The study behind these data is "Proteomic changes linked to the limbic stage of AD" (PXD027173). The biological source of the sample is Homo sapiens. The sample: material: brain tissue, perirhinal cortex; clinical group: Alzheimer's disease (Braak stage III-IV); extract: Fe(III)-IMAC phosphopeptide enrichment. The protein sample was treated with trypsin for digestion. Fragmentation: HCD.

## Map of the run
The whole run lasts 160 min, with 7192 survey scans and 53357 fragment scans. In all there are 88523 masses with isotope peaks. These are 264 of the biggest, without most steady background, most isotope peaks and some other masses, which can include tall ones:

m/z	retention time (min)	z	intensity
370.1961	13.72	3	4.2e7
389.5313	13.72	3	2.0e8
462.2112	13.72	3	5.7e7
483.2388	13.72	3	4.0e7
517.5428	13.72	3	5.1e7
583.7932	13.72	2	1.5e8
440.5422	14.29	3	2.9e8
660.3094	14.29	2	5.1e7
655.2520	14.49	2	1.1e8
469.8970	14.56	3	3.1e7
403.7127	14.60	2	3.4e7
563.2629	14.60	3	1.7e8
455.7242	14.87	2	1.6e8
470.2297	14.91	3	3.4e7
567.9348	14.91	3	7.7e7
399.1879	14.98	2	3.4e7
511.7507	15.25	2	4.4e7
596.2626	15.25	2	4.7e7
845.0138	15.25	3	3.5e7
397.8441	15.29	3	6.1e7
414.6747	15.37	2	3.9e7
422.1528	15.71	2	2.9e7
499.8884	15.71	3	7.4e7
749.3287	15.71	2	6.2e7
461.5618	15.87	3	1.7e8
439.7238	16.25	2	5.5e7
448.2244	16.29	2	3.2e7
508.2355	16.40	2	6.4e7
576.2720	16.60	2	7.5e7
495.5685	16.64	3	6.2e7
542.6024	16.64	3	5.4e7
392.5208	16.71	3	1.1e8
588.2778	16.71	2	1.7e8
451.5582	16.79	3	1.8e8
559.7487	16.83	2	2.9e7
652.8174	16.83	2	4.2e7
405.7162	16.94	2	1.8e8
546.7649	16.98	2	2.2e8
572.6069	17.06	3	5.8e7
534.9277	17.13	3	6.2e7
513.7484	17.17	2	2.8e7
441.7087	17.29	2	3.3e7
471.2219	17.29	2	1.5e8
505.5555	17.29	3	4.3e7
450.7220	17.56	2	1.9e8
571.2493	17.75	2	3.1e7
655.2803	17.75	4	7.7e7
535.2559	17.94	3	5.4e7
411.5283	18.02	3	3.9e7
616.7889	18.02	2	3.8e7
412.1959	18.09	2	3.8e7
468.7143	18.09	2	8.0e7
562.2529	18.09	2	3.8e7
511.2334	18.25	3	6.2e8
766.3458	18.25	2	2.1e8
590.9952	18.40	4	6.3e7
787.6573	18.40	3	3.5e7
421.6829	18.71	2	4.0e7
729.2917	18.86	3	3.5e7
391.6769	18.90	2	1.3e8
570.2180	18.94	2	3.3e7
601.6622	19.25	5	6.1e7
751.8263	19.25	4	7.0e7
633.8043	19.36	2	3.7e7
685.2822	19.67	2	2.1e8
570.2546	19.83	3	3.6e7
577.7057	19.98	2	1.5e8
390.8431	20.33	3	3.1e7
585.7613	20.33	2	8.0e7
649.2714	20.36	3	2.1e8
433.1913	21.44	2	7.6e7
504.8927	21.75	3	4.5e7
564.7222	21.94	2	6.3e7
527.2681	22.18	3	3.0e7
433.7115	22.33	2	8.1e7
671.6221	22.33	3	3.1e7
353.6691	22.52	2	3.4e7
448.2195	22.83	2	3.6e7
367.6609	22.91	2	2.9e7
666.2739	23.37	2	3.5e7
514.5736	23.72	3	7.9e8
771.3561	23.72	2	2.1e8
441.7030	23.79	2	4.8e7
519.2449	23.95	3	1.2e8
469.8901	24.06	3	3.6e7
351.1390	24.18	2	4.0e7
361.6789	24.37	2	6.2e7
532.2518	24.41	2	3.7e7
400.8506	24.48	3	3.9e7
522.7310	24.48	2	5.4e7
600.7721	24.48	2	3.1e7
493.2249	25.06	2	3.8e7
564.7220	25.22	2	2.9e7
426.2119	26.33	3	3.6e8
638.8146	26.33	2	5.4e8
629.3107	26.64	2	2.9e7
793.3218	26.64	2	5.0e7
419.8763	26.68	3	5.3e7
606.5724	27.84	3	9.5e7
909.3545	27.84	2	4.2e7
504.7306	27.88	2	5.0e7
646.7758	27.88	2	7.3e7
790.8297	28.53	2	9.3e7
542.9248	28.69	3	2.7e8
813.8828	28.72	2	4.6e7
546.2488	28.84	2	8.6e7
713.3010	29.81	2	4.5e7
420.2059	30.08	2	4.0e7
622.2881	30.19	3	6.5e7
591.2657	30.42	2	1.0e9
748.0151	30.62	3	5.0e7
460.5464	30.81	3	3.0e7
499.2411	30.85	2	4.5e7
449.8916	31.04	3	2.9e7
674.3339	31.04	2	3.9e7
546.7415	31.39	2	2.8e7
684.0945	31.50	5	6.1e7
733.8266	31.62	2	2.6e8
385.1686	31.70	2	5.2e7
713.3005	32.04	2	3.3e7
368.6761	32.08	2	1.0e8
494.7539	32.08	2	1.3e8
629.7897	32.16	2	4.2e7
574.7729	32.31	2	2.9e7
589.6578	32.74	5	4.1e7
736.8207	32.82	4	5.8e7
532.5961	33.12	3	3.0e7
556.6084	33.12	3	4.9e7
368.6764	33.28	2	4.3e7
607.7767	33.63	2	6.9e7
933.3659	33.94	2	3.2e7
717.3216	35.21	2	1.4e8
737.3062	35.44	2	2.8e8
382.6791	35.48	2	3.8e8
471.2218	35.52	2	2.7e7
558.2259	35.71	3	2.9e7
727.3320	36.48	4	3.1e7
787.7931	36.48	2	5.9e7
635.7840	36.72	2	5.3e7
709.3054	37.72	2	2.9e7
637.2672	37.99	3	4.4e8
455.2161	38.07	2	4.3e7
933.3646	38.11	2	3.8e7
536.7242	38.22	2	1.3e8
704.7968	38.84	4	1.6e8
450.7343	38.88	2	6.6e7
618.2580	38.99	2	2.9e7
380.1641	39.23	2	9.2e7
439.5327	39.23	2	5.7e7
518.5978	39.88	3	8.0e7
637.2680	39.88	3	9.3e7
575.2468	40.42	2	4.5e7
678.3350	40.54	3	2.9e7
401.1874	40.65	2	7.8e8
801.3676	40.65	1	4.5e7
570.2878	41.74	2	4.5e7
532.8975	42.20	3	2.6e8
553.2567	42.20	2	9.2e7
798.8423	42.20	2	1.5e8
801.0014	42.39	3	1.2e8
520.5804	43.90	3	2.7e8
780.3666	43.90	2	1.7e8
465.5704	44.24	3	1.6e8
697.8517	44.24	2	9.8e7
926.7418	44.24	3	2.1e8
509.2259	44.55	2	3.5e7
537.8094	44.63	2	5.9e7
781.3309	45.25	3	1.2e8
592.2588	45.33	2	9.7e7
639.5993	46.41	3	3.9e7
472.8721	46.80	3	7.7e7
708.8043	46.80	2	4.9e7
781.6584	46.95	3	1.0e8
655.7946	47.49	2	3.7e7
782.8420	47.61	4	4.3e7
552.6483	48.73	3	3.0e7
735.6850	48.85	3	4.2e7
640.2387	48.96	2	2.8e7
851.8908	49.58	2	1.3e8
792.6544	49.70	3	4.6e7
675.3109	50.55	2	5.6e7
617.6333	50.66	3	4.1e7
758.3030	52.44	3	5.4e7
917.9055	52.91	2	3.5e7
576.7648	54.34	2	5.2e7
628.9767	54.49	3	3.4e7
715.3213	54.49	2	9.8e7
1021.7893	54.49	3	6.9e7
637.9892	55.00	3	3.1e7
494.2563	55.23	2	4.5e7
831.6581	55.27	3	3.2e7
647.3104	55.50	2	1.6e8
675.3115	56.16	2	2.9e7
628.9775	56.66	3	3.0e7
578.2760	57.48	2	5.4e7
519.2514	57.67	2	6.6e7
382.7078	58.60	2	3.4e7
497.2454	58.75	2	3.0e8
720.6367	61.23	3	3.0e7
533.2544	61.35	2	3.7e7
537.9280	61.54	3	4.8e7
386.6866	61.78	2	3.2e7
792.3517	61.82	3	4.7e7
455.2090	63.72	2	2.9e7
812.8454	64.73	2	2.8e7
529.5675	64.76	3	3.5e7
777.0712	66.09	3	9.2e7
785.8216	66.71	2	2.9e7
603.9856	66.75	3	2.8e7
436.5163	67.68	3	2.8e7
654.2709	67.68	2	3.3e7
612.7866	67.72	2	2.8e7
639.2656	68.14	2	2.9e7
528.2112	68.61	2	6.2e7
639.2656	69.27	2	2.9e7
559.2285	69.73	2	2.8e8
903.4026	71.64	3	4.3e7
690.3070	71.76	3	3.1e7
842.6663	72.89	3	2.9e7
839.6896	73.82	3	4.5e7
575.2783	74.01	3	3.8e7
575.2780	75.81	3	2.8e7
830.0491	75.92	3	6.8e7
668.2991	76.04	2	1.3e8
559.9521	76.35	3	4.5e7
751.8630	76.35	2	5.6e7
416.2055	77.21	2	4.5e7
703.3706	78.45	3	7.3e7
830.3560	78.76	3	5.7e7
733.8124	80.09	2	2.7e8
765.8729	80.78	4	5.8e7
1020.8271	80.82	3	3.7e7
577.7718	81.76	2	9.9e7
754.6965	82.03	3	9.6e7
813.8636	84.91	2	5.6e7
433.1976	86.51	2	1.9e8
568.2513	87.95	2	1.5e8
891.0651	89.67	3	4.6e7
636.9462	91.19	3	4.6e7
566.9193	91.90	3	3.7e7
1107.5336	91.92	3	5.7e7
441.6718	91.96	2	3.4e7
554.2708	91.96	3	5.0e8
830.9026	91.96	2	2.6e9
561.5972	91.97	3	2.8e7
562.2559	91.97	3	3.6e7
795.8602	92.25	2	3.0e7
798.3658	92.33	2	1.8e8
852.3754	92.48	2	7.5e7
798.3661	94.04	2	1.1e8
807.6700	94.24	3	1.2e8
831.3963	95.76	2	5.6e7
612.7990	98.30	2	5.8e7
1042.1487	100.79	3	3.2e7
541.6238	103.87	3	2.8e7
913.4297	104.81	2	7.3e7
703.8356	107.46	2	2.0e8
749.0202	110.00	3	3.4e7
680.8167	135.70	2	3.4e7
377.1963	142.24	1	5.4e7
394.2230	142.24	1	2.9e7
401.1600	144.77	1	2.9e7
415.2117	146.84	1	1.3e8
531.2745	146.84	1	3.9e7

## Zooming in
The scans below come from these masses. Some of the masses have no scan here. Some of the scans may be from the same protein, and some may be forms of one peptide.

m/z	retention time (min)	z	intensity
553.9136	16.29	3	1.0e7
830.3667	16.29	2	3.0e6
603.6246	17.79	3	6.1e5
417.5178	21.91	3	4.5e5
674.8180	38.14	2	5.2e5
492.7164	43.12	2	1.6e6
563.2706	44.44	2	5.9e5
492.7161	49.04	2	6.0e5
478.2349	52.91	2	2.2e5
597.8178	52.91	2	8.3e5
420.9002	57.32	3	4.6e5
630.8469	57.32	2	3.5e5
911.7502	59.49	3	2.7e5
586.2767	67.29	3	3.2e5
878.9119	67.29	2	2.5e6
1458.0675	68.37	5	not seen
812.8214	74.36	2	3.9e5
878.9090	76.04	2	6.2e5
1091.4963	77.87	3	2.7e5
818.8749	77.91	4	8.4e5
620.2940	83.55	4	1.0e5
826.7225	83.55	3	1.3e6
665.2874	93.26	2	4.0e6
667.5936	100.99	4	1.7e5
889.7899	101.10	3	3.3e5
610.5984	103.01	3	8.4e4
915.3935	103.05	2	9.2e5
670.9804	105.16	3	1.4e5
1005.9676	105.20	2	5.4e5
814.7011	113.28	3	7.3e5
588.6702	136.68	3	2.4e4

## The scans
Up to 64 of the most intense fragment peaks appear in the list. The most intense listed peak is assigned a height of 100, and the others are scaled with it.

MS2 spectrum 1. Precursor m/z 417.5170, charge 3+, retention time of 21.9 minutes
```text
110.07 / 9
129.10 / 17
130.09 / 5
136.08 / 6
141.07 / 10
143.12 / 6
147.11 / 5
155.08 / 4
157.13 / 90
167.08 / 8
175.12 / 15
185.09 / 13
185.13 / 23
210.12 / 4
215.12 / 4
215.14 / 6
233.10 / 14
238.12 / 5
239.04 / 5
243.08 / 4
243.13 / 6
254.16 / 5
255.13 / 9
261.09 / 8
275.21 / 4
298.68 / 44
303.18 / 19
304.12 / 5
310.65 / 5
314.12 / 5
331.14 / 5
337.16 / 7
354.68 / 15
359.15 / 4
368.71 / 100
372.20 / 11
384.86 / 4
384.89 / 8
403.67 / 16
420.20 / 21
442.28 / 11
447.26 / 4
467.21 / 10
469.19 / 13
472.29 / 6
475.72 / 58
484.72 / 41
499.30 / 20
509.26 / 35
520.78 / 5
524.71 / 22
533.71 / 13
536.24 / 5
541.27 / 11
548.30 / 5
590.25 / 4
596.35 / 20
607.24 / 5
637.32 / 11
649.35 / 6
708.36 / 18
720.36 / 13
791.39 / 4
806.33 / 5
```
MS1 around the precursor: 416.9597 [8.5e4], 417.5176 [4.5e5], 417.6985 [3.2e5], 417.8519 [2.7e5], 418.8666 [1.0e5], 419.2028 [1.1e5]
Fragment ions: 175.12 [y1 +R] | 303.18 [y2 +Q] | 607.24 [y4 +HS(ph)] | 304.12 [y4++] | 806.33 [y6 +AQ] | 403.67 [y6++] | 469.19 [y7++ +M] | 533.71 [y8++ +E] | 590.25 [y9++ +L] | 185.13 [b2 +AL] | 372.20 [y3-H3PO4] | 509.26 [y4-H3PO4] | 255.13 [y4-H3PO4++] | 637.32 [y5-H3PO4] | 359.15 [y5-H2O++] | 708.36 [y6-H3PO4] | 354.68 [y6-H3PO4++] | 420.20 [y7-H3PO4++] | 484.72 [y8-H3PO4++] | 524.71 [y8-H2O++] | 541.27 [y9-H3PO4++] | 157.13 [a2] | 384.86 [p-H3PO4+++] | 215.14 [int. LE-CO] | 233.10 [int. EM-CO] | 243.08 [int. EM-H2O] | 243.13 [int. LE] | 261.09 [int. EM] | 331.14 [int. MAQ] | 337.16 [int. AQH] | 110.07 [immonium H]
Rank 1: ALEMAQHS(ph)QR (near certain, 99%)

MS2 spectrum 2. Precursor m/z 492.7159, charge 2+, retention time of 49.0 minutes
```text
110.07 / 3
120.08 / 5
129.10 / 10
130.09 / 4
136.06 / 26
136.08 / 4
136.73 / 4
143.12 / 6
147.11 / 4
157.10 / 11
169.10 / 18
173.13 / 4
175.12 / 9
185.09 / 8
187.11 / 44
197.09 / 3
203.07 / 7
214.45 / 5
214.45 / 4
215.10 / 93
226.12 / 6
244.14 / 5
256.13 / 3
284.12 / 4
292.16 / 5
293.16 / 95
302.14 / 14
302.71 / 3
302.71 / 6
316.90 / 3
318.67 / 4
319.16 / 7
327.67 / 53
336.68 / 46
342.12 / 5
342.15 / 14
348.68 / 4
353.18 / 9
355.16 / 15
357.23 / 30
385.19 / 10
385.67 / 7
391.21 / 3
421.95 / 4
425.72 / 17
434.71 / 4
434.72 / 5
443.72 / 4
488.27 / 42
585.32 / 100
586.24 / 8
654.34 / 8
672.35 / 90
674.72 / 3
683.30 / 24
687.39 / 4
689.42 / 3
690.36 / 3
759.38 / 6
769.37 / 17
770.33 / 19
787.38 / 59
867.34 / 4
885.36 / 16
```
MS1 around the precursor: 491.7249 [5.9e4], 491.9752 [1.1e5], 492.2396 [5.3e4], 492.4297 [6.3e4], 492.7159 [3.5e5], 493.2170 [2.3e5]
Fragment ions: 175.12 [y1 +R] | 342.12 [y2 +S(ph)] | 586.24 [y4 +ML] | 683.30 [y5 +P] | 342.15 [y5++] | 770.33 [y6 +S] | 385.67 [y6++] | 885.36 [y7 +D] | 215.10 [b2 +VD] | 302.14 [b3 +S] | 244.14 [y2-H3PO4] | 357.23 [y3-H3PO4] | 488.27 [y4-H3PO4] | 585.32 [y5-H3PO4] | 293.16 [y5-H3PO4++] | 672.35 [y6-H3PO4] | 336.68 [y6-H3PO4++] | 787.38 [y7-H3PO4] | 867.34 [y7-H2O] | 197.09 [b2-H2O] | 284.12 [b3-H2O] | 187.11 [a2] | 443.72 [p-H3PO4++] | 157.10 [int. SP-CO] | 185.09 [int. SP] | 203.07 [int. DS]
Rank 1: VDSPMLS(ph)R (near certain, 99%)

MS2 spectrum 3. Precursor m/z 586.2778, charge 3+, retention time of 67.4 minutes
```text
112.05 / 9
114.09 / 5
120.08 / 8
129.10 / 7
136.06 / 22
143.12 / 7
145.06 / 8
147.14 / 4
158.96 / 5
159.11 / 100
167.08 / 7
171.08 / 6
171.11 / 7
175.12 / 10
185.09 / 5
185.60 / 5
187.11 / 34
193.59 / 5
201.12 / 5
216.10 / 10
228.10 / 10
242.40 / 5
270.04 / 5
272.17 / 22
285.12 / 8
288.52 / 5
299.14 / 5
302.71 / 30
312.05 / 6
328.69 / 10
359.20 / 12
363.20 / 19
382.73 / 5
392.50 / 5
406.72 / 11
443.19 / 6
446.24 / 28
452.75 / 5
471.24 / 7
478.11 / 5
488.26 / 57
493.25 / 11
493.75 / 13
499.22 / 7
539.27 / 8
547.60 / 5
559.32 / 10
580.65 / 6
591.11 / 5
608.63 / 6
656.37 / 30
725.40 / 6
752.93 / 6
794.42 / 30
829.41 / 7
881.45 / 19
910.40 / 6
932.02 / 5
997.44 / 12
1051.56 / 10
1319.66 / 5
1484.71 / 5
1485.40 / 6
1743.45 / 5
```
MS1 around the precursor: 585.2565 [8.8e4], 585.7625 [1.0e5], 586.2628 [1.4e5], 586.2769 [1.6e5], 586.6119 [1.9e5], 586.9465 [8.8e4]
Fragment ions: 175.12 [y1 +R] | 272.17 [y2 +P] | 359.20 [y3 +S] | 446.24 [y4 +S] | 559.32 [y5 +L] | 656.37 [y6 +P] | 328.69 [y6++] | 910.40 [y8 +SS(ph)] | 997.44 [y9 +S] | 499.22 [y9++] | 187.11 [b2 +SV] | 725.40 [y7-H3PO4] | 363.20 [y7-H3PO4++] | 406.72 [y8-H3PO4++] | 829.41 [b10-H2O] | 159.11 [a2] | 143.12 [int. GL-CO] | 145.06 [int. SG] | 167.08 [int. SP-H2O] | 171.11 [int. GL] | 185.09 [int. SP] | 201.12 [int. LS] | 216.10 [int. SGA]
Rank 1: SVSGASTGLSSS(ph)PLSSPR (near certain, 98%)

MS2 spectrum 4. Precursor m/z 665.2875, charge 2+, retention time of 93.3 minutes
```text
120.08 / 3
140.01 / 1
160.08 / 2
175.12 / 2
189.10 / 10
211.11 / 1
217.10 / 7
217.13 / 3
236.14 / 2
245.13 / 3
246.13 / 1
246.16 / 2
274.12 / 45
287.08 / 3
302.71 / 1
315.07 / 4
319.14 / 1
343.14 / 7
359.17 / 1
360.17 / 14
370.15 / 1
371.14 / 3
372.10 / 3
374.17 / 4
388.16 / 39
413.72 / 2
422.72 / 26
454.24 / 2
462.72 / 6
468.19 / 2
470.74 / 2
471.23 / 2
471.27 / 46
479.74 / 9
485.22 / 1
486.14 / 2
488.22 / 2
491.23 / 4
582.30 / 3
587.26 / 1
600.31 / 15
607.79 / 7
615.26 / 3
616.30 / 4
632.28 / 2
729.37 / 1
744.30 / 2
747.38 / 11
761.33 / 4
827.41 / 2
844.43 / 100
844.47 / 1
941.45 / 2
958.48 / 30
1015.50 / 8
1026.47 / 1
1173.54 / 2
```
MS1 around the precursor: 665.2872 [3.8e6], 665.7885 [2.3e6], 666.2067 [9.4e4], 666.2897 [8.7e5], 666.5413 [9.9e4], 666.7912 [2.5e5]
Fragment ions: 175.12 [y1 +R] | 246.16 [y2 +A] | 471.27 [y4 +PQ] | 600.31 [y5 +E] | 747.38 [y6 +F] | 844.43 [y7 +P] | 422.72 [y7++] | 958.48 [y8 +N] | 479.74 [y8++] | 1015.50 [y9 +G] | 315.07 [b2 +S(ph)F] | 372.10 [b3 +G] | 486.14 [b4 +N] | 454.24 [y4-NH3] | 582.30 [y5-H2O] | 729.37 [y6-H2O] | 827.41 [y7-NH3] | 413.72 [y7-H2O++] | 941.45 [y8-NH3] | 470.74 [y8-H2O++] | 471.23 [y8-NH3++] | 217.10 [b2-H3PO4] | 274.12 [b3-H3PO4] | 388.16 [b4-H3PO4] | 485.22 [b5-H3PO4] | 632.28 [b6-H3PO4] | 761.33 [b7-H3PO4] | 140.01 [a1] | 287.08 [a2] | 616.30 [p-H3PO4++] | 217.13 [int. PF-CO] | 245.13 [int. PF] | 319.14 [int. FGN] | 359.17 [int. NPF] | 374.17 [int. PFE] | 488.22 [int. NPFE] | 120.08 [immonium F]
Rank 1: S(ph)FGNPFEPQAR (near certain, 99%)

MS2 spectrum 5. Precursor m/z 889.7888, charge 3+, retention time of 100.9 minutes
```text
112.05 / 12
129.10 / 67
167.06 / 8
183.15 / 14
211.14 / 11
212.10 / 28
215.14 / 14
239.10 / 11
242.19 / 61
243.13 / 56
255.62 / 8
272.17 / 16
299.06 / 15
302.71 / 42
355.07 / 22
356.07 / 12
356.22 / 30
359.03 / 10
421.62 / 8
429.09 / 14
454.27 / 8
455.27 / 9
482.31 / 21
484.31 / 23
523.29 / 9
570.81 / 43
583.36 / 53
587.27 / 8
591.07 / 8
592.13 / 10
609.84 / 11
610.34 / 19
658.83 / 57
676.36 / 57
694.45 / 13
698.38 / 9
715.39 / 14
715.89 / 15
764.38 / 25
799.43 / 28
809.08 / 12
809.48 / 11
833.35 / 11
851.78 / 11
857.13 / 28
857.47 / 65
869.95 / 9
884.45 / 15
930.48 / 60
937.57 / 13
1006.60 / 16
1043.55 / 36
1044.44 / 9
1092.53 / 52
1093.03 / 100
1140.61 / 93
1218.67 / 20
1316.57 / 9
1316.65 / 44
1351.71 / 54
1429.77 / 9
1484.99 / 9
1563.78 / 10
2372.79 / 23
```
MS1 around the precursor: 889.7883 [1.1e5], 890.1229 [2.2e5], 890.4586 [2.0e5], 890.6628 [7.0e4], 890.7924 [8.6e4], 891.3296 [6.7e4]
Fragment ions: 272.17 [y2 +PR] | 482.31 [y4 +PI] | 583.36 [y5 +T] | 698.38 [y6 +D] | 799.43 [y7 +T] | 930.48 [y8 +M] | 1043.55 [y9 +I] | 1140.61 [y10 +P] | 570.81 [y10++] | 1351.71 [y12 +PN] | 676.36 [y12++] | 1563.78 [y14 +PD] | 1092.53 [y19++] | 809.08 [y21+++ +LK] | 243.13 [b2 +LE] | 356.22 [b3 +L] | 484.31 [b4 +K] | 694.45 [b6 +PI] | 809.48 [b7 +D] | 937.57 [b8 +K] | 1316.65 [b11 +S(ph)PD] | 658.83 [b11++] | 764.38 [b13++ +PN] | 1006.60 [b9-H3PO4] | 1218.67 [b11-H3PO4] | 609.84 [b11-H3PO4++] | 1429.77 [b13-H3PO4] | 715.39 [b13-H3PO4++] | 215.14 [a2] | 857.13 [p-H3PO4+++] | 183.15 [int. PI-CO] | 211.14 [int. PI] | 212.10 [int. PN] | 242.19 [int. LK] | 454.27 [int. KPID] | 715.89 [b13-H3PO4++ isotope] | 857.47 [p-H3PO4+++ isotope] | 1093.03 [y19++ isotope]
Rank 1: LELKPIDKS(ph)PDPNPIMTDTPIPR (near certain, 99%)

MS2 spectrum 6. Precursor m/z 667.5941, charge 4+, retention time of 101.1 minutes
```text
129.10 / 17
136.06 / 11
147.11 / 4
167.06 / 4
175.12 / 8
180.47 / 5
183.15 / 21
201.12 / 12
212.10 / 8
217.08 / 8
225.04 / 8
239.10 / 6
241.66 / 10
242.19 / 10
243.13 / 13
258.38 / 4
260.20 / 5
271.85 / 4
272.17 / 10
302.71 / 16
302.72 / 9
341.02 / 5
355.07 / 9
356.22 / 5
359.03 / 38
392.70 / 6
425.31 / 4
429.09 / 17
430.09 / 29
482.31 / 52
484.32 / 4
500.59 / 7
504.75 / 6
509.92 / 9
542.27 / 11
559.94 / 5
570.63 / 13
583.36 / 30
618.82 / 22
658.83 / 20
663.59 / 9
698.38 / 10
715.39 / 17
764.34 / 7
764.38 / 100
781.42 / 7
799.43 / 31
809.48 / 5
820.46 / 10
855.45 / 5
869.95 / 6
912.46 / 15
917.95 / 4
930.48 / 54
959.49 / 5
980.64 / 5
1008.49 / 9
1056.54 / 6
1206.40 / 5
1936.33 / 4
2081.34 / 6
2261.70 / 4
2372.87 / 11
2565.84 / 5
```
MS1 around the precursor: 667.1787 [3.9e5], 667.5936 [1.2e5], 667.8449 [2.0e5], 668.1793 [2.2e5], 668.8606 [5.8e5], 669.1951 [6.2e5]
Same neutral mass as scan 5, in a different charge state and at about the same time. The peaks in common include that scan's b11++, b13++, y2, y4, y5, y6, y7 and y8.
Fragment ions: 175.12 [y1 +R] | 272.17 [y2 +P] | 482.31 [y4 +PI] | 241.66 [y4++] | 583.36 [y5 +T] | 698.38 [y6 +D] | 799.43 [y7 +T] | 930.48 [y8 +M] | 243.13 [b2 +LE] | 356.22 [b3 +L] | 484.32 [b4 +K] | 809.48 [b7 +PID] | 658.83 [b11++] | 764.38 [b13++ +PN] | 509.92 [b13+++] | 542.27 [b14+++ +P] | 781.42 [y7-H2O] | 912.46 [y8-H2O] | 618.82 [y11-H2O++] | 715.39 [b13-H3PO4++] | 820.46 [b15-H3PO4++] | 212.10 [int. PN] | 217.08 [int. TD] | 242.19 [int. LK]
Rank 1: LELKPIDKS(ph)PDPNPIMTDTPIPR (near certain, 99%)

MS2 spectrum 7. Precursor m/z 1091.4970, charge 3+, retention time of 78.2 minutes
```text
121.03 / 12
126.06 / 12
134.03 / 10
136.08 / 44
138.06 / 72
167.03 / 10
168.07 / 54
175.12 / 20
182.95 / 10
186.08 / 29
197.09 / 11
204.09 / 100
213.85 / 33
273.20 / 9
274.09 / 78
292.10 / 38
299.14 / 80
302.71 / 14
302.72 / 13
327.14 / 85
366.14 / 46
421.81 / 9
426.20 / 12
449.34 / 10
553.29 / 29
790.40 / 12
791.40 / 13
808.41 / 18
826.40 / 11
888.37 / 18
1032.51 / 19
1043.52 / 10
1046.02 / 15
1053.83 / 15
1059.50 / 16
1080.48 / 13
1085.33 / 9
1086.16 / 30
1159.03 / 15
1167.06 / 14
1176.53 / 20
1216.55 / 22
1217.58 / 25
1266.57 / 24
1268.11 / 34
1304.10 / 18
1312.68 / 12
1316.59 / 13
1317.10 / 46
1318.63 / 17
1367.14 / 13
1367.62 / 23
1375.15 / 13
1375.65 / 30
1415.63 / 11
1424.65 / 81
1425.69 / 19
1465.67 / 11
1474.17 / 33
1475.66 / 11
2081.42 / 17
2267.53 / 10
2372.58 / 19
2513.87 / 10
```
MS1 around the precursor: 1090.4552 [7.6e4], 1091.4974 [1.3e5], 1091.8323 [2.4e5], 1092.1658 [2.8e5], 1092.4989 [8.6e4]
Fragment ions: 175.12 [y1 +R] | 553.29 [y5] | 888.37 [y8 +PAS(ph)] | 1316.59 [y24++] | 327.14 [b2 +YY] | 426.20 [b3 +V] | 790.40 [y8-H3PO4] | 1375.15 [y26-H3PO4++] | 1415.63 [y26-NH3++] | 1268.11 [b23-H2O++] | 299.14 [a2] | 136.08 [immonium Y] | 1375.65 [y26-H3PO4++ isotope]
Rank 1: YYVNTTTNETTWERPSSSPGIPAS(ph)PGSHR (likely, 80%)

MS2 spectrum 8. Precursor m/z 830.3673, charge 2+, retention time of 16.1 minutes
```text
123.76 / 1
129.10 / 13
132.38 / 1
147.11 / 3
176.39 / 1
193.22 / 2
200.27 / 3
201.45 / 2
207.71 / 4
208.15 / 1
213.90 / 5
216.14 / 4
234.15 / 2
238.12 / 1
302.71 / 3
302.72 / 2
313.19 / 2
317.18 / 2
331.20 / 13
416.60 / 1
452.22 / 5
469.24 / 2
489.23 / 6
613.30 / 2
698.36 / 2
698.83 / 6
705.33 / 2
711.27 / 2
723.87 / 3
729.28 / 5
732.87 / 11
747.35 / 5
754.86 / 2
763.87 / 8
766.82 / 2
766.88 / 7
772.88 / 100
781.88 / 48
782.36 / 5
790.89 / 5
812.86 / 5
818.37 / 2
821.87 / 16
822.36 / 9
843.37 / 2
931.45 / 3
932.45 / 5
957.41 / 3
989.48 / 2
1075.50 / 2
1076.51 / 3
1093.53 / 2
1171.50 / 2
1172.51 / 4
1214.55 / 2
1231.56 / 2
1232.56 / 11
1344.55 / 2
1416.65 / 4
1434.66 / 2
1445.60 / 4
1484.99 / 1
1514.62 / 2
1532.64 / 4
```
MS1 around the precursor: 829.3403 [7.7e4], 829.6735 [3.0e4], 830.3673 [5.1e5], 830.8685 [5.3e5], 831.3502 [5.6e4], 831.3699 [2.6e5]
Fragment ions: 147.11 [y1 +K] | 234.15 [y2 +S] | 331.20 [y3 +P] | 729.28 [y7] | 1171.50 [y11] | 216.14 [b2 +KS] | 317.18 [b3 +T] | 489.23 [b5 +GD] | 818.37 [b8 +SQN] | 931.45 [b9 +L] | 1075.50 [b11 +GS] | 129.10 [y1-H2O] | 313.19 [y3-H2O] | 711.27 [y7-H2O] | 1231.56 [b13-H3PO4]
Rank 1: KSTGDSQNLGSSS(ph)PSK (very likely, 85%) / KSTGDSQNLGSS(ph)SPSK (long shot, 10%)

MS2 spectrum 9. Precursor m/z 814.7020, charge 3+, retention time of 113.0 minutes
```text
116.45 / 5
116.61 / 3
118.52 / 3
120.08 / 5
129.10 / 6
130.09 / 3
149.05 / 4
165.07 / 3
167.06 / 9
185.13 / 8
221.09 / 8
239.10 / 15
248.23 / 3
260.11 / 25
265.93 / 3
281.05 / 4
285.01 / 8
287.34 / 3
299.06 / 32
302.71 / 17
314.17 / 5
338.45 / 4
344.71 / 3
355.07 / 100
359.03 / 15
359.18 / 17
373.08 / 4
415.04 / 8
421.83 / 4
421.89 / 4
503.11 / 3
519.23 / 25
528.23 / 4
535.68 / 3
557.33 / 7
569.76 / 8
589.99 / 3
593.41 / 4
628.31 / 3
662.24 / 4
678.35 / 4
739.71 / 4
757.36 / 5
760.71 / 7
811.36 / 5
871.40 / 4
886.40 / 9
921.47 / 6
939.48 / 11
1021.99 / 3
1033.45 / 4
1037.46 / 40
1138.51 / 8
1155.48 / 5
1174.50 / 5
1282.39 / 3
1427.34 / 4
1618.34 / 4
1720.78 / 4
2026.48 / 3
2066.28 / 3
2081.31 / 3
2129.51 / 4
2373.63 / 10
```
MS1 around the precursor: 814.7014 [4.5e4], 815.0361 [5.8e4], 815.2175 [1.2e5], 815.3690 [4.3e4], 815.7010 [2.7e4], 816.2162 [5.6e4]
Fragment ions: 557.33 [y5] | 811.36 [y7 +SS(ph)] | 1037.46 [y9 +PE] | 519.23 [y9++] | 1138.51 [y10 +T] | 569.76 [y10++] | 260.11 [b2 +MQ] | 359.18 [b3 +V] | 628.31 [b6 +PTA] | 757.36 [b7 +E] | 886.40 [b8 +E] | 129.10 [y1-H2O] | 130.09 [y1-NH3] | 939.48 [y9-H3PO4] | 1033.45 [y19-H2O++] | 314.17 [int. ELA] | 528.23 [int. PTAEE]
Rank 1: MQVPTAEEMSSLTPESS(ph)PELAK (likely, 65%) / MQVPTAEEMSSLTPES(ph)SPELAK (long shot, 25%)

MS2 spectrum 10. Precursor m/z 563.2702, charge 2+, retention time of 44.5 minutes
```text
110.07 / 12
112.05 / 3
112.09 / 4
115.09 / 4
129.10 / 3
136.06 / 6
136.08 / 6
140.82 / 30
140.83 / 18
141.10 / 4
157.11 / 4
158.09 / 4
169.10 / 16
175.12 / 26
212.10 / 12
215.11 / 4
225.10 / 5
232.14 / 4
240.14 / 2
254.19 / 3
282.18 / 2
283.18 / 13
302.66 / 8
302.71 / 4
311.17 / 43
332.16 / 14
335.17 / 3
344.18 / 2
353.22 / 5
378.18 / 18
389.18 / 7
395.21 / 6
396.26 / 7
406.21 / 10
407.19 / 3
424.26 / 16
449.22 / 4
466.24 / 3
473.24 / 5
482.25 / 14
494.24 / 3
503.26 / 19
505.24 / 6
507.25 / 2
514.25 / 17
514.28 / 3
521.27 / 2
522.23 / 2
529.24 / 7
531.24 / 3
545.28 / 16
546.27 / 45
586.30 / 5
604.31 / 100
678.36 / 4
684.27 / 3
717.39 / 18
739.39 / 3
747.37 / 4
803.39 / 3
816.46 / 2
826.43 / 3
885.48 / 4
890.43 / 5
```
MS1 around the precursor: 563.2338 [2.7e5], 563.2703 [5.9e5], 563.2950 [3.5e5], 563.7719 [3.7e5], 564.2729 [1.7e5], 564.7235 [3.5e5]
Fragment ions: 175.12 [y1 +R] | 507.25 [y5] | 604.31 [y6 +P] | 302.66 [y6++] | 717.39 [y7 +I] | 816.46 [y8 +V] | 522.23 [b5] | 157.11 [y1-H2O] | 158.09 [y1-NH3] | 586.30 [y6-H2O] | 885.48 [y9-H3PO4] | 212.10 [b3-H3PO4] | 311.17 [b4-H3PO4] | 424.26 [b5-H3PO4] | 115.09 [a2] | 494.24 [a5] | 514.28 [p-H3PO4++] | 112.09 [immonium R-NH3]
Rank 1: AAS(ph)VIPGSTSR (near certain, 99%)

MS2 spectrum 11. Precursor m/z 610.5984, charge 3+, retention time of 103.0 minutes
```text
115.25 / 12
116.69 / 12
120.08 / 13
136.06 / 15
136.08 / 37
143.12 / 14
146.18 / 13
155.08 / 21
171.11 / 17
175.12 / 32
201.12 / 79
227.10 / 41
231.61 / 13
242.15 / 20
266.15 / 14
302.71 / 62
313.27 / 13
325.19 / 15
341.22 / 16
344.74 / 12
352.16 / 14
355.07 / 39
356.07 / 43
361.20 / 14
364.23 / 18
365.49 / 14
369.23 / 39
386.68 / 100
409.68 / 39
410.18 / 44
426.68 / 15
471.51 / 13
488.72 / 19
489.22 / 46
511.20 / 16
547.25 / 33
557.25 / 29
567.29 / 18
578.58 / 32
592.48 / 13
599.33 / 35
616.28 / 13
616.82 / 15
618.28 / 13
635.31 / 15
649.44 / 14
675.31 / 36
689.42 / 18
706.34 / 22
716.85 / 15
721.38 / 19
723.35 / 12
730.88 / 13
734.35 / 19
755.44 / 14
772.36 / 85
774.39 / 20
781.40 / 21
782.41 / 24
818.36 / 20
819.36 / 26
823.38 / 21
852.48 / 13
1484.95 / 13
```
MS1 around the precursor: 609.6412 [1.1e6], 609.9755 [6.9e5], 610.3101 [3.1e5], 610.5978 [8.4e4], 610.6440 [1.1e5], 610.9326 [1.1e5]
Fragment ions: 175.12 [y1 +R] | 547.25 [y5] | 618.28 [y6 +A] | 675.31 [y7 +G] | 772.36 [y8 +P] | 386.68 [y8++] | 511.20 [b4] | 823.38 [y16-NH3++] | 266.15 [b3-H3PO4] | 734.35 [b7-H3PO4] | 120.08 [immonium F]
Rank 1: S(ph)PVFSFSPEPGAGDEAR (very likely, 95%)

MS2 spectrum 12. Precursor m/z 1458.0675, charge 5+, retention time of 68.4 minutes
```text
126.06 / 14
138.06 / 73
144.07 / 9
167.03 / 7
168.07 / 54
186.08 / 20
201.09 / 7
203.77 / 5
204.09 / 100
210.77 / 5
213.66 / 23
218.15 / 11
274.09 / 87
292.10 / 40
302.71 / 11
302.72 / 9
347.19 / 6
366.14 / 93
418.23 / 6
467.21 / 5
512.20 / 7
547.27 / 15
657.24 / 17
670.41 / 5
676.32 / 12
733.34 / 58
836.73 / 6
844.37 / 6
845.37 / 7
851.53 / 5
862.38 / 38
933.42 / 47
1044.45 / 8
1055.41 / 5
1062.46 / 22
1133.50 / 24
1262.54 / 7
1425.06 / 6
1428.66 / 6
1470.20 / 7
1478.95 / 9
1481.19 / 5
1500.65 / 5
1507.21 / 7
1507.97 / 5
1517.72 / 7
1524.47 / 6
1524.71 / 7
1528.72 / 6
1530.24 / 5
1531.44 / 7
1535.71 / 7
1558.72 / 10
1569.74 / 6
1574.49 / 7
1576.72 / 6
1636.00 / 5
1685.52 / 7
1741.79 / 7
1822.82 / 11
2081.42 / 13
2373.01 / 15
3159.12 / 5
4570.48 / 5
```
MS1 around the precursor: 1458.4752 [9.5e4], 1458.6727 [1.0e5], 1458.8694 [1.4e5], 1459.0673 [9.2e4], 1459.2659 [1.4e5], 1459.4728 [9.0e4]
Fragment ions: no assignments
Rank 1: not identified

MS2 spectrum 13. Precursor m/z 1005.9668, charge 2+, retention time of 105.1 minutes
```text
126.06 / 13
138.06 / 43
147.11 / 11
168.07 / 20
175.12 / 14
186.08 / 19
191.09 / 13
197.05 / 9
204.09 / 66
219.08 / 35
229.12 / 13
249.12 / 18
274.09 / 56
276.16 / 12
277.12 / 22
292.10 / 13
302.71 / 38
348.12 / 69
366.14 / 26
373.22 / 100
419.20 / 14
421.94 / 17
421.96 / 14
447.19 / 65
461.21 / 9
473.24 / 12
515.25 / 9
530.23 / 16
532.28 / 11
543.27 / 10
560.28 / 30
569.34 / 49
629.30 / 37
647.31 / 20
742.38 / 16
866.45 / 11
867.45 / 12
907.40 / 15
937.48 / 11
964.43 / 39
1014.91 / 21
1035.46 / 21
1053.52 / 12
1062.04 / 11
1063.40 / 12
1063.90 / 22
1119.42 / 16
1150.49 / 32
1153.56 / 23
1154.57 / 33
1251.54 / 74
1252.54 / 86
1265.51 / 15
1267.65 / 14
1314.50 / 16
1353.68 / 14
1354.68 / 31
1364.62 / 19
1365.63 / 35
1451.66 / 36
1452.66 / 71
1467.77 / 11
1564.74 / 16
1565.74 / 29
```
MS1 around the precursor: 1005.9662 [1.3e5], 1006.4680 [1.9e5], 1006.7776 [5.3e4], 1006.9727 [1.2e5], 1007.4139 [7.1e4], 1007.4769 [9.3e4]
Fragment ions: 175.12 [y1 +R] | 373.22 [y3 +PT] | 569.34 [y5 +PV] | 907.40 [y9] | 964.43 [y10 +G] | 1035.46 [y11 +A] | 1150.49 [y12 +D] | 1251.54 [y13 +T] | 1364.62 [y14 +I] | 1451.66 [y15 +S] | 1564.74 [y16 +L] | 219.08 [b2 +SM] | 348.12 [b3 +E] | 447.19 [b4 +V] | 560.28 [b5 +L] | 647.31 [b6 +S] | 866.45 [y10-H3PO4] | 937.48 [y11-H3PO4] | 1153.56 [y13-H3PO4] | 1353.68 [y15-H3PO4] | 629.30 [b6-H2O] | 742.38 [b7-H2O] | 191.09 [a2] | 419.20 [a4] | 532.28 [a5] | 229.12 [int. EV] | 473.24 [int. MEVL] | 867.45 [y10-H3PO4 isotope] | 1252.54 [y13 isotope] | 1565.74 [y16 isotope]
Rank 1: SMEVLSITDAGGGGS(ph)PVPTR (near certain, 99%)

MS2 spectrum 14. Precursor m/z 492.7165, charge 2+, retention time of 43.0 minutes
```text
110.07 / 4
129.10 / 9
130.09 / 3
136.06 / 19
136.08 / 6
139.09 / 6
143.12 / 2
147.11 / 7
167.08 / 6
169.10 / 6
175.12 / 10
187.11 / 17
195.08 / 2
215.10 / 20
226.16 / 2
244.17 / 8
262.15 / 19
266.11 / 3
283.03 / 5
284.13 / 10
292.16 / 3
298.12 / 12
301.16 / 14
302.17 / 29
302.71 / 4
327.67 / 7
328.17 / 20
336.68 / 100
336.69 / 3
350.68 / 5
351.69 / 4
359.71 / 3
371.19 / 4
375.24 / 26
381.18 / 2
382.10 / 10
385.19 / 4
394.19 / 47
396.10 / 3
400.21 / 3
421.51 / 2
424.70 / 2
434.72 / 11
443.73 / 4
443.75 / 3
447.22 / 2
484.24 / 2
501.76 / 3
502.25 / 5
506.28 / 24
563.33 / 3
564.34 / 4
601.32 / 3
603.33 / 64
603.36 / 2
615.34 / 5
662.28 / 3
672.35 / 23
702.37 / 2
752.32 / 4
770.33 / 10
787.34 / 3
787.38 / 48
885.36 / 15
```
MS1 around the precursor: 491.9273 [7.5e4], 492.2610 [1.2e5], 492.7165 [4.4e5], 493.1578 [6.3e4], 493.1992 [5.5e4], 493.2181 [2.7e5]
Same precursor as scan 2, but 6 min earlier. A modification may sit on another residue here, which would move the fragments between the two sites. The peaks in common include scan 2's b2, y1, y6 and y7.
Fragment ions: 175.12 [y1 +R] | 262.15 [y2 +S] | 375.24 [y3 +L] | 506.28 [y4 +M] | 603.33 [y5 +P] | 302.17 [y5++] | 770.33 [y6 +S(ph)] | 885.36 [y7 +D] | 215.10 [b2 +VD] | 382.10 [b3 +S(ph)] | 672.35 [y6-H3PO4] | 752.32 [y6-H2O] | 336.68 [y6-H3PO4++] | 787.38 [y7-H3PO4] | 394.19 [y7-H3PO4++] | 284.13 [b3-H3PO4] | 381.18 [b4-H3PO4] | 187.11 [a2] | 443.73 [p-H3PO4++] | 283.03 [int. DS(ph)] | 396.10 [int. S(ph)PM]
Rank 1: VDS(ph)PMLSR (near certain, 99%)

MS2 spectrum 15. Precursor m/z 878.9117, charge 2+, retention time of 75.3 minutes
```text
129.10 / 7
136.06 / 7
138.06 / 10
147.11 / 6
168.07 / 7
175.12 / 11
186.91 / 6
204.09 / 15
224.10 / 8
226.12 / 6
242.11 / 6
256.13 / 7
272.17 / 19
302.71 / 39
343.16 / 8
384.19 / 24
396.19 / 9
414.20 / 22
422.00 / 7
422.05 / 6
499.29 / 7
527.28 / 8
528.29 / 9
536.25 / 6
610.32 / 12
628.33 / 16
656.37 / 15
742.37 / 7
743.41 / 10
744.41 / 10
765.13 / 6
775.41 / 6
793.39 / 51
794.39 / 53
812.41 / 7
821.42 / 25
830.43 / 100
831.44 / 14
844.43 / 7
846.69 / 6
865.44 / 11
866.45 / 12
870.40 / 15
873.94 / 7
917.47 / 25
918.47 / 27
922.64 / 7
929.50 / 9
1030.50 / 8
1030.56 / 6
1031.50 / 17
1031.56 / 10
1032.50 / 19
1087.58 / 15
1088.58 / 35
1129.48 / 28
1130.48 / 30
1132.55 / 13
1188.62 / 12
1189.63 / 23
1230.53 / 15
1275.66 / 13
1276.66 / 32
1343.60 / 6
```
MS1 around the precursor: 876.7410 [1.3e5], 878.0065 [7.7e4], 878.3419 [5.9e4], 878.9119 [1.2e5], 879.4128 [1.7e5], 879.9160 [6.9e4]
Same neutral mass as scan 3, at another charge, but 8 min later. A modification may sit on another residue here, which would move the fragments between the two sites. The peaks in common include scan 3's y1, y2 and y6.
Fragment ions: 175.12 [y1 +R] | 272.17 [y2 +P] | 656.37 [y6] | 743.41 [y7 +S] | 917.47 [y9 +SS] | 1030.56 [y10 +L] | 1087.58 [y11 +G] | 1188.62 [y12 +T] | 1275.66 [y13 +S] | 256.13 [b3-H3PO4] | 384.19 [b5-H3PO4] | 742.37 [b9-H3PO4] | 870.40 [p-NH3++] | 918.47 [y9 isotope]
Rank 1: S(ph)VSGASTGLSSSPLSSPR (likely, 75%) / SVS(ph)GASTGLSSSPLSSPR (long shot, 20%)

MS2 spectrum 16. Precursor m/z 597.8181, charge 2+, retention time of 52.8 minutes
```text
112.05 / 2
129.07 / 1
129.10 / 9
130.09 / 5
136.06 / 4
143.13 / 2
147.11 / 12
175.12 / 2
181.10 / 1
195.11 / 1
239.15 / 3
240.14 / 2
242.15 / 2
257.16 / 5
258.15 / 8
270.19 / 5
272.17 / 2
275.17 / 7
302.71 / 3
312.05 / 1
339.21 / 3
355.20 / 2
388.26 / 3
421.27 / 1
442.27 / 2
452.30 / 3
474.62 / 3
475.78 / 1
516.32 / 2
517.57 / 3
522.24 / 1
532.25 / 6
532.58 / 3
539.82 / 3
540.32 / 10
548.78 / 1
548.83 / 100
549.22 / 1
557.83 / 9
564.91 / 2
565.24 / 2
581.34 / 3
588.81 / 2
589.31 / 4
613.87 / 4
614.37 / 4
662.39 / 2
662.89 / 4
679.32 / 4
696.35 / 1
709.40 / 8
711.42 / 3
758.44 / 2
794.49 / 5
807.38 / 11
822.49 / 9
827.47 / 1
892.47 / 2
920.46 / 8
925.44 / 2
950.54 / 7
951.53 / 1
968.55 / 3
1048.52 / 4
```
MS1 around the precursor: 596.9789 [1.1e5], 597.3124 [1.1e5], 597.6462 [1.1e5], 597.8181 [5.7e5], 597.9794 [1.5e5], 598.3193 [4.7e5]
Fragment ions: 147.11 [y1 +K] | 275.17 [y2 +Q] | 388.26 [y3 +I] | 516.32 [y4 +Q] | 758.44 [y6 +LE] | 925.44 [y7 +S(ph)] | 270.19 [b2 +RL] | 679.32 [b5 +S(ph)LE] | 807.38 [b6 +Q] | 920.46 [b7 +I] | 1048.52 [b8 +Q] | 129.10 [y1-H2O] | 130.09 [y1-NH3] | 257.16 [y2-H2O] | 258.15 [y2-NH3] | 827.47 [y7-H3PO4] | 339.21 [b3-H3PO4] | 452.30 [b4-H3PO4] | 581.34 [b5-H3PO4] | 709.40 [b6-H3PO4] | 355.20 [b6-H3PO4++] | 822.49 [b7-H3PO4] | 950.54 [b8-H3PO4] | 475.78 [b8-H3PO4++] | 892.47 [a7] | 548.83 [p-H3PO4++] | 588.81 [p-H2O++] | 589.31 [p-NH3++] | 242.15 [int. QI]
Rank 1: RLS(ph)LEQIQK (near certain, 99%)

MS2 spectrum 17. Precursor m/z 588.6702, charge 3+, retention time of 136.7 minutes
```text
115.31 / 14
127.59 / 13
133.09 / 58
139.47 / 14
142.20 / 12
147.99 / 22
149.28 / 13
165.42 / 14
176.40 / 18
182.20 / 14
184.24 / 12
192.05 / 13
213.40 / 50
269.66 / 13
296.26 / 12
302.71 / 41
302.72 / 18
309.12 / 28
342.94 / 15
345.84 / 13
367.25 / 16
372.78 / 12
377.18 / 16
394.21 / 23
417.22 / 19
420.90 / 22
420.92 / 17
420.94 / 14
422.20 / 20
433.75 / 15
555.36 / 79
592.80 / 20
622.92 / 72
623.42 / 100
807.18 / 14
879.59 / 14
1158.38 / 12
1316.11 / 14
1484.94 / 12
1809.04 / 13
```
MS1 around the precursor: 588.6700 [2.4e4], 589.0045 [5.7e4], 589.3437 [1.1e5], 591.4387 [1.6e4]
Fragment ions: 555.36 [y5] | 622.92 [y11++] | 309.12 [b3-H3PO4] | 422.20 [b4-H3PO4] | 367.25 [int. PLR] | 623.42 [y11++ isotope]
Rank 1: (pyro)-QQS(ph)LPLRPIIPLVAR (toss-up, 60%)

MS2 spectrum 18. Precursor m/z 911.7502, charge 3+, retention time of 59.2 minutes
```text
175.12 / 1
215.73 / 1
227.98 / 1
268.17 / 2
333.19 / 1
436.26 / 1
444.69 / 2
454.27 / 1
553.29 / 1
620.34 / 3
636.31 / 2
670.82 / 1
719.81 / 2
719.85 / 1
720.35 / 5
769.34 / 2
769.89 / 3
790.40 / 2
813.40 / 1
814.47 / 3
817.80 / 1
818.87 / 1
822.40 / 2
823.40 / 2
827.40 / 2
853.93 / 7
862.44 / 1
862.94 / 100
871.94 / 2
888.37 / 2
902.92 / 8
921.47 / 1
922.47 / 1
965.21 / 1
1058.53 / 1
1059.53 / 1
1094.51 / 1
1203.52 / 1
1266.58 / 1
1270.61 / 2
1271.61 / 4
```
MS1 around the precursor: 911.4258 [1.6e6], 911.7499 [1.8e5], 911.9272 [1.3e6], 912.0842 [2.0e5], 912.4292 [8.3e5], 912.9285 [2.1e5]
Fragment ions: 175.12 [y1 +R] | 553.29 [y5] | 888.37 [y8 +PAS(ph)] | 444.69 [y8++] | 790.40 [y8-H3PO4] | 1203.52 [b10-NH3]
Rank 1: TTTNETTWERPSSSPGIPAS(ph)PGSHR (toss-up, 60%)

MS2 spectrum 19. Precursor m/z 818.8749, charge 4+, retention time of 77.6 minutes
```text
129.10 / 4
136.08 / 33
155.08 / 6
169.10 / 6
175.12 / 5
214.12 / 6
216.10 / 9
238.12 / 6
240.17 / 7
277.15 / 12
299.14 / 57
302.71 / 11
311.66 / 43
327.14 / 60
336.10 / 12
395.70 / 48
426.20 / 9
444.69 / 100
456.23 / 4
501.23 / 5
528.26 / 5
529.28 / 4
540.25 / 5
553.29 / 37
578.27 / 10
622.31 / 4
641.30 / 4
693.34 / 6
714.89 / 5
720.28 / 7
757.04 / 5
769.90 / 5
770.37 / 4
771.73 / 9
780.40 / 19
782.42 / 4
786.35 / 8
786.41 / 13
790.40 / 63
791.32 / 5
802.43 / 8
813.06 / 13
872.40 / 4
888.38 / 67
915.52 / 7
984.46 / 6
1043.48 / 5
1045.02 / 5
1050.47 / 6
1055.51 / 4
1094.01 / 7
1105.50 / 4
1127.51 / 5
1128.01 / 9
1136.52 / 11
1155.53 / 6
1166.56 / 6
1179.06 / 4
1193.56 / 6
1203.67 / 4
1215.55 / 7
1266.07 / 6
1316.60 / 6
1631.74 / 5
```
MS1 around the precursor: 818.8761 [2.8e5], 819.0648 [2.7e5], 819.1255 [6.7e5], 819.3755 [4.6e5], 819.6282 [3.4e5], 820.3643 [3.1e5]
Fragment ions: 175.12 [y1 +R] | 456.23 [y4 +GSH] | 553.29 [y5 +P] | 277.15 [y5++] | 720.28 [y6 +S(ph)] | 791.32 [y7 +A] | 888.38 [y8 +P] | 444.69 [y8++] | 501.23 [y9++ +I] | 1155.53 [y11 +PG] | 578.27 [y11++] | 1043.48 [y19++] | 1094.01 [y20++ +T] | 1215.55 [y22++ +NE] | 1266.07 [y23++ +T] | 1316.60 [y24++ +T] | 327.14 [b2 +YY] | 426.20 [b3 +V] | 540.25 [b4 +N] | 641.30 [b5 +T] | 1136.52 [b20++] | 622.31 [y6-H3PO4] | 311.66 [y6-H3PO4++] | 693.34 [y7-H3PO4] | 790.40 [y8-H3PO4] | 395.70 [y8-H3PO4++] | 529.28 [y11-H3PO4++] | 786.41 [y16-H3PO4++] | 1045.02 [y20-H3PO4++] | 1166.56 [y22-H3PO4++] | 1050.47 [b18-H2O++] | 1127.51 [b20-H2O++] | 1128.01 [b20-NH3++] | 299.14 [a2] | 155.08 [int. PG] | 169.10 [int. PA] | 214.12 [int. VN] | 216.10 [int. NT] | 336.10 [int. PAS(ph)] | 136.08 [immonium Y]
Rank 1: YYVNTTTNETTWERPSSSPGIPAS(ph)PGSHR (near certain, 99%)

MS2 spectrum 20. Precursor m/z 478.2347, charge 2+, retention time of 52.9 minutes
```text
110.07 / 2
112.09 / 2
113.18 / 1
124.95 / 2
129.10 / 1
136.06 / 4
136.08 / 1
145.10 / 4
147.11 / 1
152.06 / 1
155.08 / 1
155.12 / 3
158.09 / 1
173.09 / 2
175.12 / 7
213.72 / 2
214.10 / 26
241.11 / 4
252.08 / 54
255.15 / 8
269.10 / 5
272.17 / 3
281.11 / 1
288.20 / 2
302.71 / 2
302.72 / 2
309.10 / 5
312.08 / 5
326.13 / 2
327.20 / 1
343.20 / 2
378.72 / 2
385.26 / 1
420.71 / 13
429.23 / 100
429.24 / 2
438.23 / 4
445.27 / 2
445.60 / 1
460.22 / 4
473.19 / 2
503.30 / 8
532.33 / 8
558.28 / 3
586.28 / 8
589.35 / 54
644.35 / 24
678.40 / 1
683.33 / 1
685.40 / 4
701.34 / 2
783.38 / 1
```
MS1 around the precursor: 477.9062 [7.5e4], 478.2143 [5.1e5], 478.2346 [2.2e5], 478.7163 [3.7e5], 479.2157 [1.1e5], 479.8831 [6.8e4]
Fragment ions: 175.12 [y1 +R] | 503.30 [y5] | 783.38 [y7 +S(ph)I] | 173.09 [b2 +TA] | 158.09 [y1-NH3] | 685.40 [y7-H3PO4] | 343.20 [y7-H3PO4++] | 378.72 [y8-H3PO4++] | 155.08 [b2-H2O] | 145.10 [a2] | 429.24 [p-H3PO4++] | 112.09 [immonium R-NH3]
Rank 1: TAS(ph)IGTLGR (very likely, 90%)

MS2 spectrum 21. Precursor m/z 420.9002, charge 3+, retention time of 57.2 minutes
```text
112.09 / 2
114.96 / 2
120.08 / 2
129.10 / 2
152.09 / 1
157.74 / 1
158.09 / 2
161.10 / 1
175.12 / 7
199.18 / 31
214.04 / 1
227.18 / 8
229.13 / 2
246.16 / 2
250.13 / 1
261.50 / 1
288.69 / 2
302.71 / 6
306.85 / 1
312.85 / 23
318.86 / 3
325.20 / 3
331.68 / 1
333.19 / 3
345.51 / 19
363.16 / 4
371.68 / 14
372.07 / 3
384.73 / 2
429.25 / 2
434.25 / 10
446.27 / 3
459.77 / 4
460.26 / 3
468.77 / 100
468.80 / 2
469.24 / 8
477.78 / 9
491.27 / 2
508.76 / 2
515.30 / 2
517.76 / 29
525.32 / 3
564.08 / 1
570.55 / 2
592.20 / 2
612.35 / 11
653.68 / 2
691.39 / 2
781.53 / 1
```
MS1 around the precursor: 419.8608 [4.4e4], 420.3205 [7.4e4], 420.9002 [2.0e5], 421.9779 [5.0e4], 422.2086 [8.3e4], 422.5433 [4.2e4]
Fragment ions: 175.12 [y1 +R] | 246.16 [y2 +A] | 333.19 [y3 +S] | 446.27 [y4 +L] | 469.24 [y8++] | 517.76 [y9++ +P] | 345.51 [y9+++] | 227.18 [b2 +LL] | 158.09 [y1-NH3] | 229.13 [y2-NH3] | 515.30 [y5-H3PO4] | 612.35 [y6-H3PO4] | 384.73 [y7-H3PO4++] | 468.77 [y9-H3PO4++] | 508.76 [y9-H2O++] | 525.32 [y10-H3PO4++] | 199.18 [a2] | 325.20 [int. PAR] | 112.09 [immonium R-NH3]
Rank 1: LLPARPS(ph)LSAR (near certain, 99%)

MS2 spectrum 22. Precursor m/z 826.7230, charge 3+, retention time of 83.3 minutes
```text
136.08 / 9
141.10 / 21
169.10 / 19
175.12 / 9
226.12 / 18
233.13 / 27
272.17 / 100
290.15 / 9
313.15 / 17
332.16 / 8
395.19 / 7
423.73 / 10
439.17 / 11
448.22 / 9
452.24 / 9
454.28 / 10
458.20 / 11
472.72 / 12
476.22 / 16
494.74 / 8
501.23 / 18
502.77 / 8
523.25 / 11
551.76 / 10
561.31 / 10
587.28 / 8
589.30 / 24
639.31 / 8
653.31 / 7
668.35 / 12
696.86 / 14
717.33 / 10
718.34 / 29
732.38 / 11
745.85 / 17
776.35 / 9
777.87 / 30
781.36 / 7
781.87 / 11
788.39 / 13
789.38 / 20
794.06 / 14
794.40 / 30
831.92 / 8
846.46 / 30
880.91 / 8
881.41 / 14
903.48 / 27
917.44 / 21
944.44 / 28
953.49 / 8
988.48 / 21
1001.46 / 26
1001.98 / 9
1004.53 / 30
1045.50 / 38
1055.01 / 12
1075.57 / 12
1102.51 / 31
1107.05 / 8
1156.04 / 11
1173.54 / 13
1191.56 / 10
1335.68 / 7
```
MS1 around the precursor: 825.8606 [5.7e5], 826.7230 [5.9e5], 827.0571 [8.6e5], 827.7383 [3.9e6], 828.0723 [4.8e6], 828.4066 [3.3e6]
Fragment ions: 175.12 [y1 +R] | 272.17 [y2 +P] | 439.17 [y3 +S(ph)] | 776.35 [y6 +SHI] | 944.44 [y8 +PA] | 472.72 [y8++] | 1001.46 [y9 +G] | 501.23 [y9++] | 1102.51 [y10 +T] | 551.76 [y10++] | 1173.54 [y11 +A] | 587.28 [y11++] | 717.33 [y13++ +PY] | 745.85 [y14++ +G] | 781.36 [y15++ +A] | 880.91 [y17++ +AQ] | 1001.98 [y19++ +LE] | 169.10 [b2 +PA] | 226.12 [b3 +G] | 313.15 [b4 +S] | 476.22 [b5 +Y] | 589.30 [b6 +L] | 718.34 [b7 +E] | 789.38 [b8 +A] | 917.44 [b9 +Q] | 988.48 [b10 +A] | 1045.50 [b11 +G] | 454.28 [y4-H3PO4] | 846.46 [y8-H3PO4] | 423.73 [y8-H3PO4++] | 903.48 [y9-H3PO4] | 452.24 [y9-H3PO4++] | 1004.53 [y10-H3PO4] | 502.77 [y10-H3PO4++] | 1075.57 [y11-H3PO4] | 1335.68 [y13-H3PO4] | 668.35 [y13-H3PO4++] | 696.86 [y14-H3PO4++] | 732.38 [y15-H3PO4++] | 831.92 [y17-H3PO4++] | 458.20 [b5-H2O] | 1055.01 [b22-H3PO4++] | 141.10 [a2] | 448.22 [a5] | 561.31 [a6] | 794.06 [p-H3PO4+++] | 332.16 [int. PYA] | 136.08 [immonium Y] | 781.87 [y15++ isotope] | 794.40 [p-H3PO4+++ isotope] | 881.41 [y17++ isotope]
Rank 1: PAGSYLEAQAGPYATGPASHIS(ph)PR (near certain, 99%)

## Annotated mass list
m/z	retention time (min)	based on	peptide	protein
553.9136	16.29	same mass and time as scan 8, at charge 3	KSTGDSQNLGSSS(ph)PSK (site uncertain)	GAS7
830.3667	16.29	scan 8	KSTGDSQNLGSSS(ph)PSK (site uncertain)	GAS7
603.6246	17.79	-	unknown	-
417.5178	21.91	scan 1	ALEMAQHS(ph)QR	BRSK1
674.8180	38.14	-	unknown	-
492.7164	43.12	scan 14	VDS(ph)PMLSR	BRSK1
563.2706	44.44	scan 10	AAS(ph)VIPGSTSR	CAMKK1
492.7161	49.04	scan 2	VDSPMLS(ph)R	BRSK1
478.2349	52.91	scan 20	TAS(ph)IGTLGR	NEO1
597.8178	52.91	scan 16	RLS(ph)LEQIQK	BRSK1
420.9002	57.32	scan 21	LLPARPS(ph)LSAR	CAMKK1
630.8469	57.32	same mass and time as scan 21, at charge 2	LLPARPS(ph)LSAR	CAMKK1
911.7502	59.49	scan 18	TTTNETTWERPSSSPGIPAS(ph)PGSHR (uncertain)	GAS7, if the peptide is right
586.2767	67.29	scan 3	SVSGASTGLSSS(ph)PLSSPR	BRSK1
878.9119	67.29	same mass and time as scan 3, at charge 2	SVSGASTGLSSS(ph)PLSSPR	BRSK1
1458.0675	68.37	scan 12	unknown	-
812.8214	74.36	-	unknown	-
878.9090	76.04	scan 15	S(ph)VSGASTGLSSSPLSSPR (site uncertain)	BRSK1
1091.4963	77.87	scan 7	YYVNTTTNETTWERPSSSPGIPAS(ph)PGSHR (uncertain)	GAS7, if the peptide is right
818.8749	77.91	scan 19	YYVNTTTNETTWERPSSSPGIPAS(ph)PGSHR	GAS7
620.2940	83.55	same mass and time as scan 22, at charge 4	PAGSYLEAQAGPYATGPASHIS(ph)PR	CAMKK1
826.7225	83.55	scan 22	PAGSYLEAQAGPYATGPASHIS(ph)PR	CAMKK1
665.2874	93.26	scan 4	S(ph)FGNPFEPQAR	CAMKK1
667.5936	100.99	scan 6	LELKPIDKS(ph)PDPNPIMTDTPIPR	NEO1
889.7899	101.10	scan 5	LELKPIDKS(ph)PDPNPIMTDTPIPR	NEO1
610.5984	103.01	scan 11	S(ph)PVFSFSPEPGAGDEAR	BRSK1
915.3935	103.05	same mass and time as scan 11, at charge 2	S(ph)PVFSFSPEPGAGDEAR	BRSK1
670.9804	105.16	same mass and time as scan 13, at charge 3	SMEVLSITDAGGGGS(ph)PVPTR	BRSK1
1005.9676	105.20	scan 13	SMEVLSITDAGGGGS(ph)PVPTR	BRSK1
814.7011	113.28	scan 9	MQVPTAEEMSSLTPESS(ph)PELAK (site uncertain)	BRSK1
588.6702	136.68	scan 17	(pyro)-QQS(ph)LPLRPIIPLVAR (uncertain)	TBC1D22B, if the peptide is right

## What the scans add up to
- Scans 1, 2, 3, 9, 11, 13, 14, 15 and 16: 7 peptides of Serine/threonine-protein kinase BRSK1 (BRSK1, Q8TDC3). These scans cover residues 273-281, 382-389, 399-418, 420-429, 432-466 and 571-592 of its 778 residues.
- Scans 4, 10, 21 and 22: 4 peptides of Calcium/calmodulin-dependent protein kinase kinase 1 (CAMKK1, Q8N5S9). These scans cover residues 50-71, 79-102 and 458-468 of its 505 residues.
- Scans 5, 6 and 20: 2 peptides of Neogenin (NEO1, Q92859). These scans cover residues 1170-1192 and 1399-1407 of its 1461 residues.
- Scans 8 and 19: 2 peptides of Growth arrest-specific protein 7 (GAS7, O60861). These scans cover residues 94-122 and 151-166 of its 476 residues. Scans 7 and 18 may belong here too.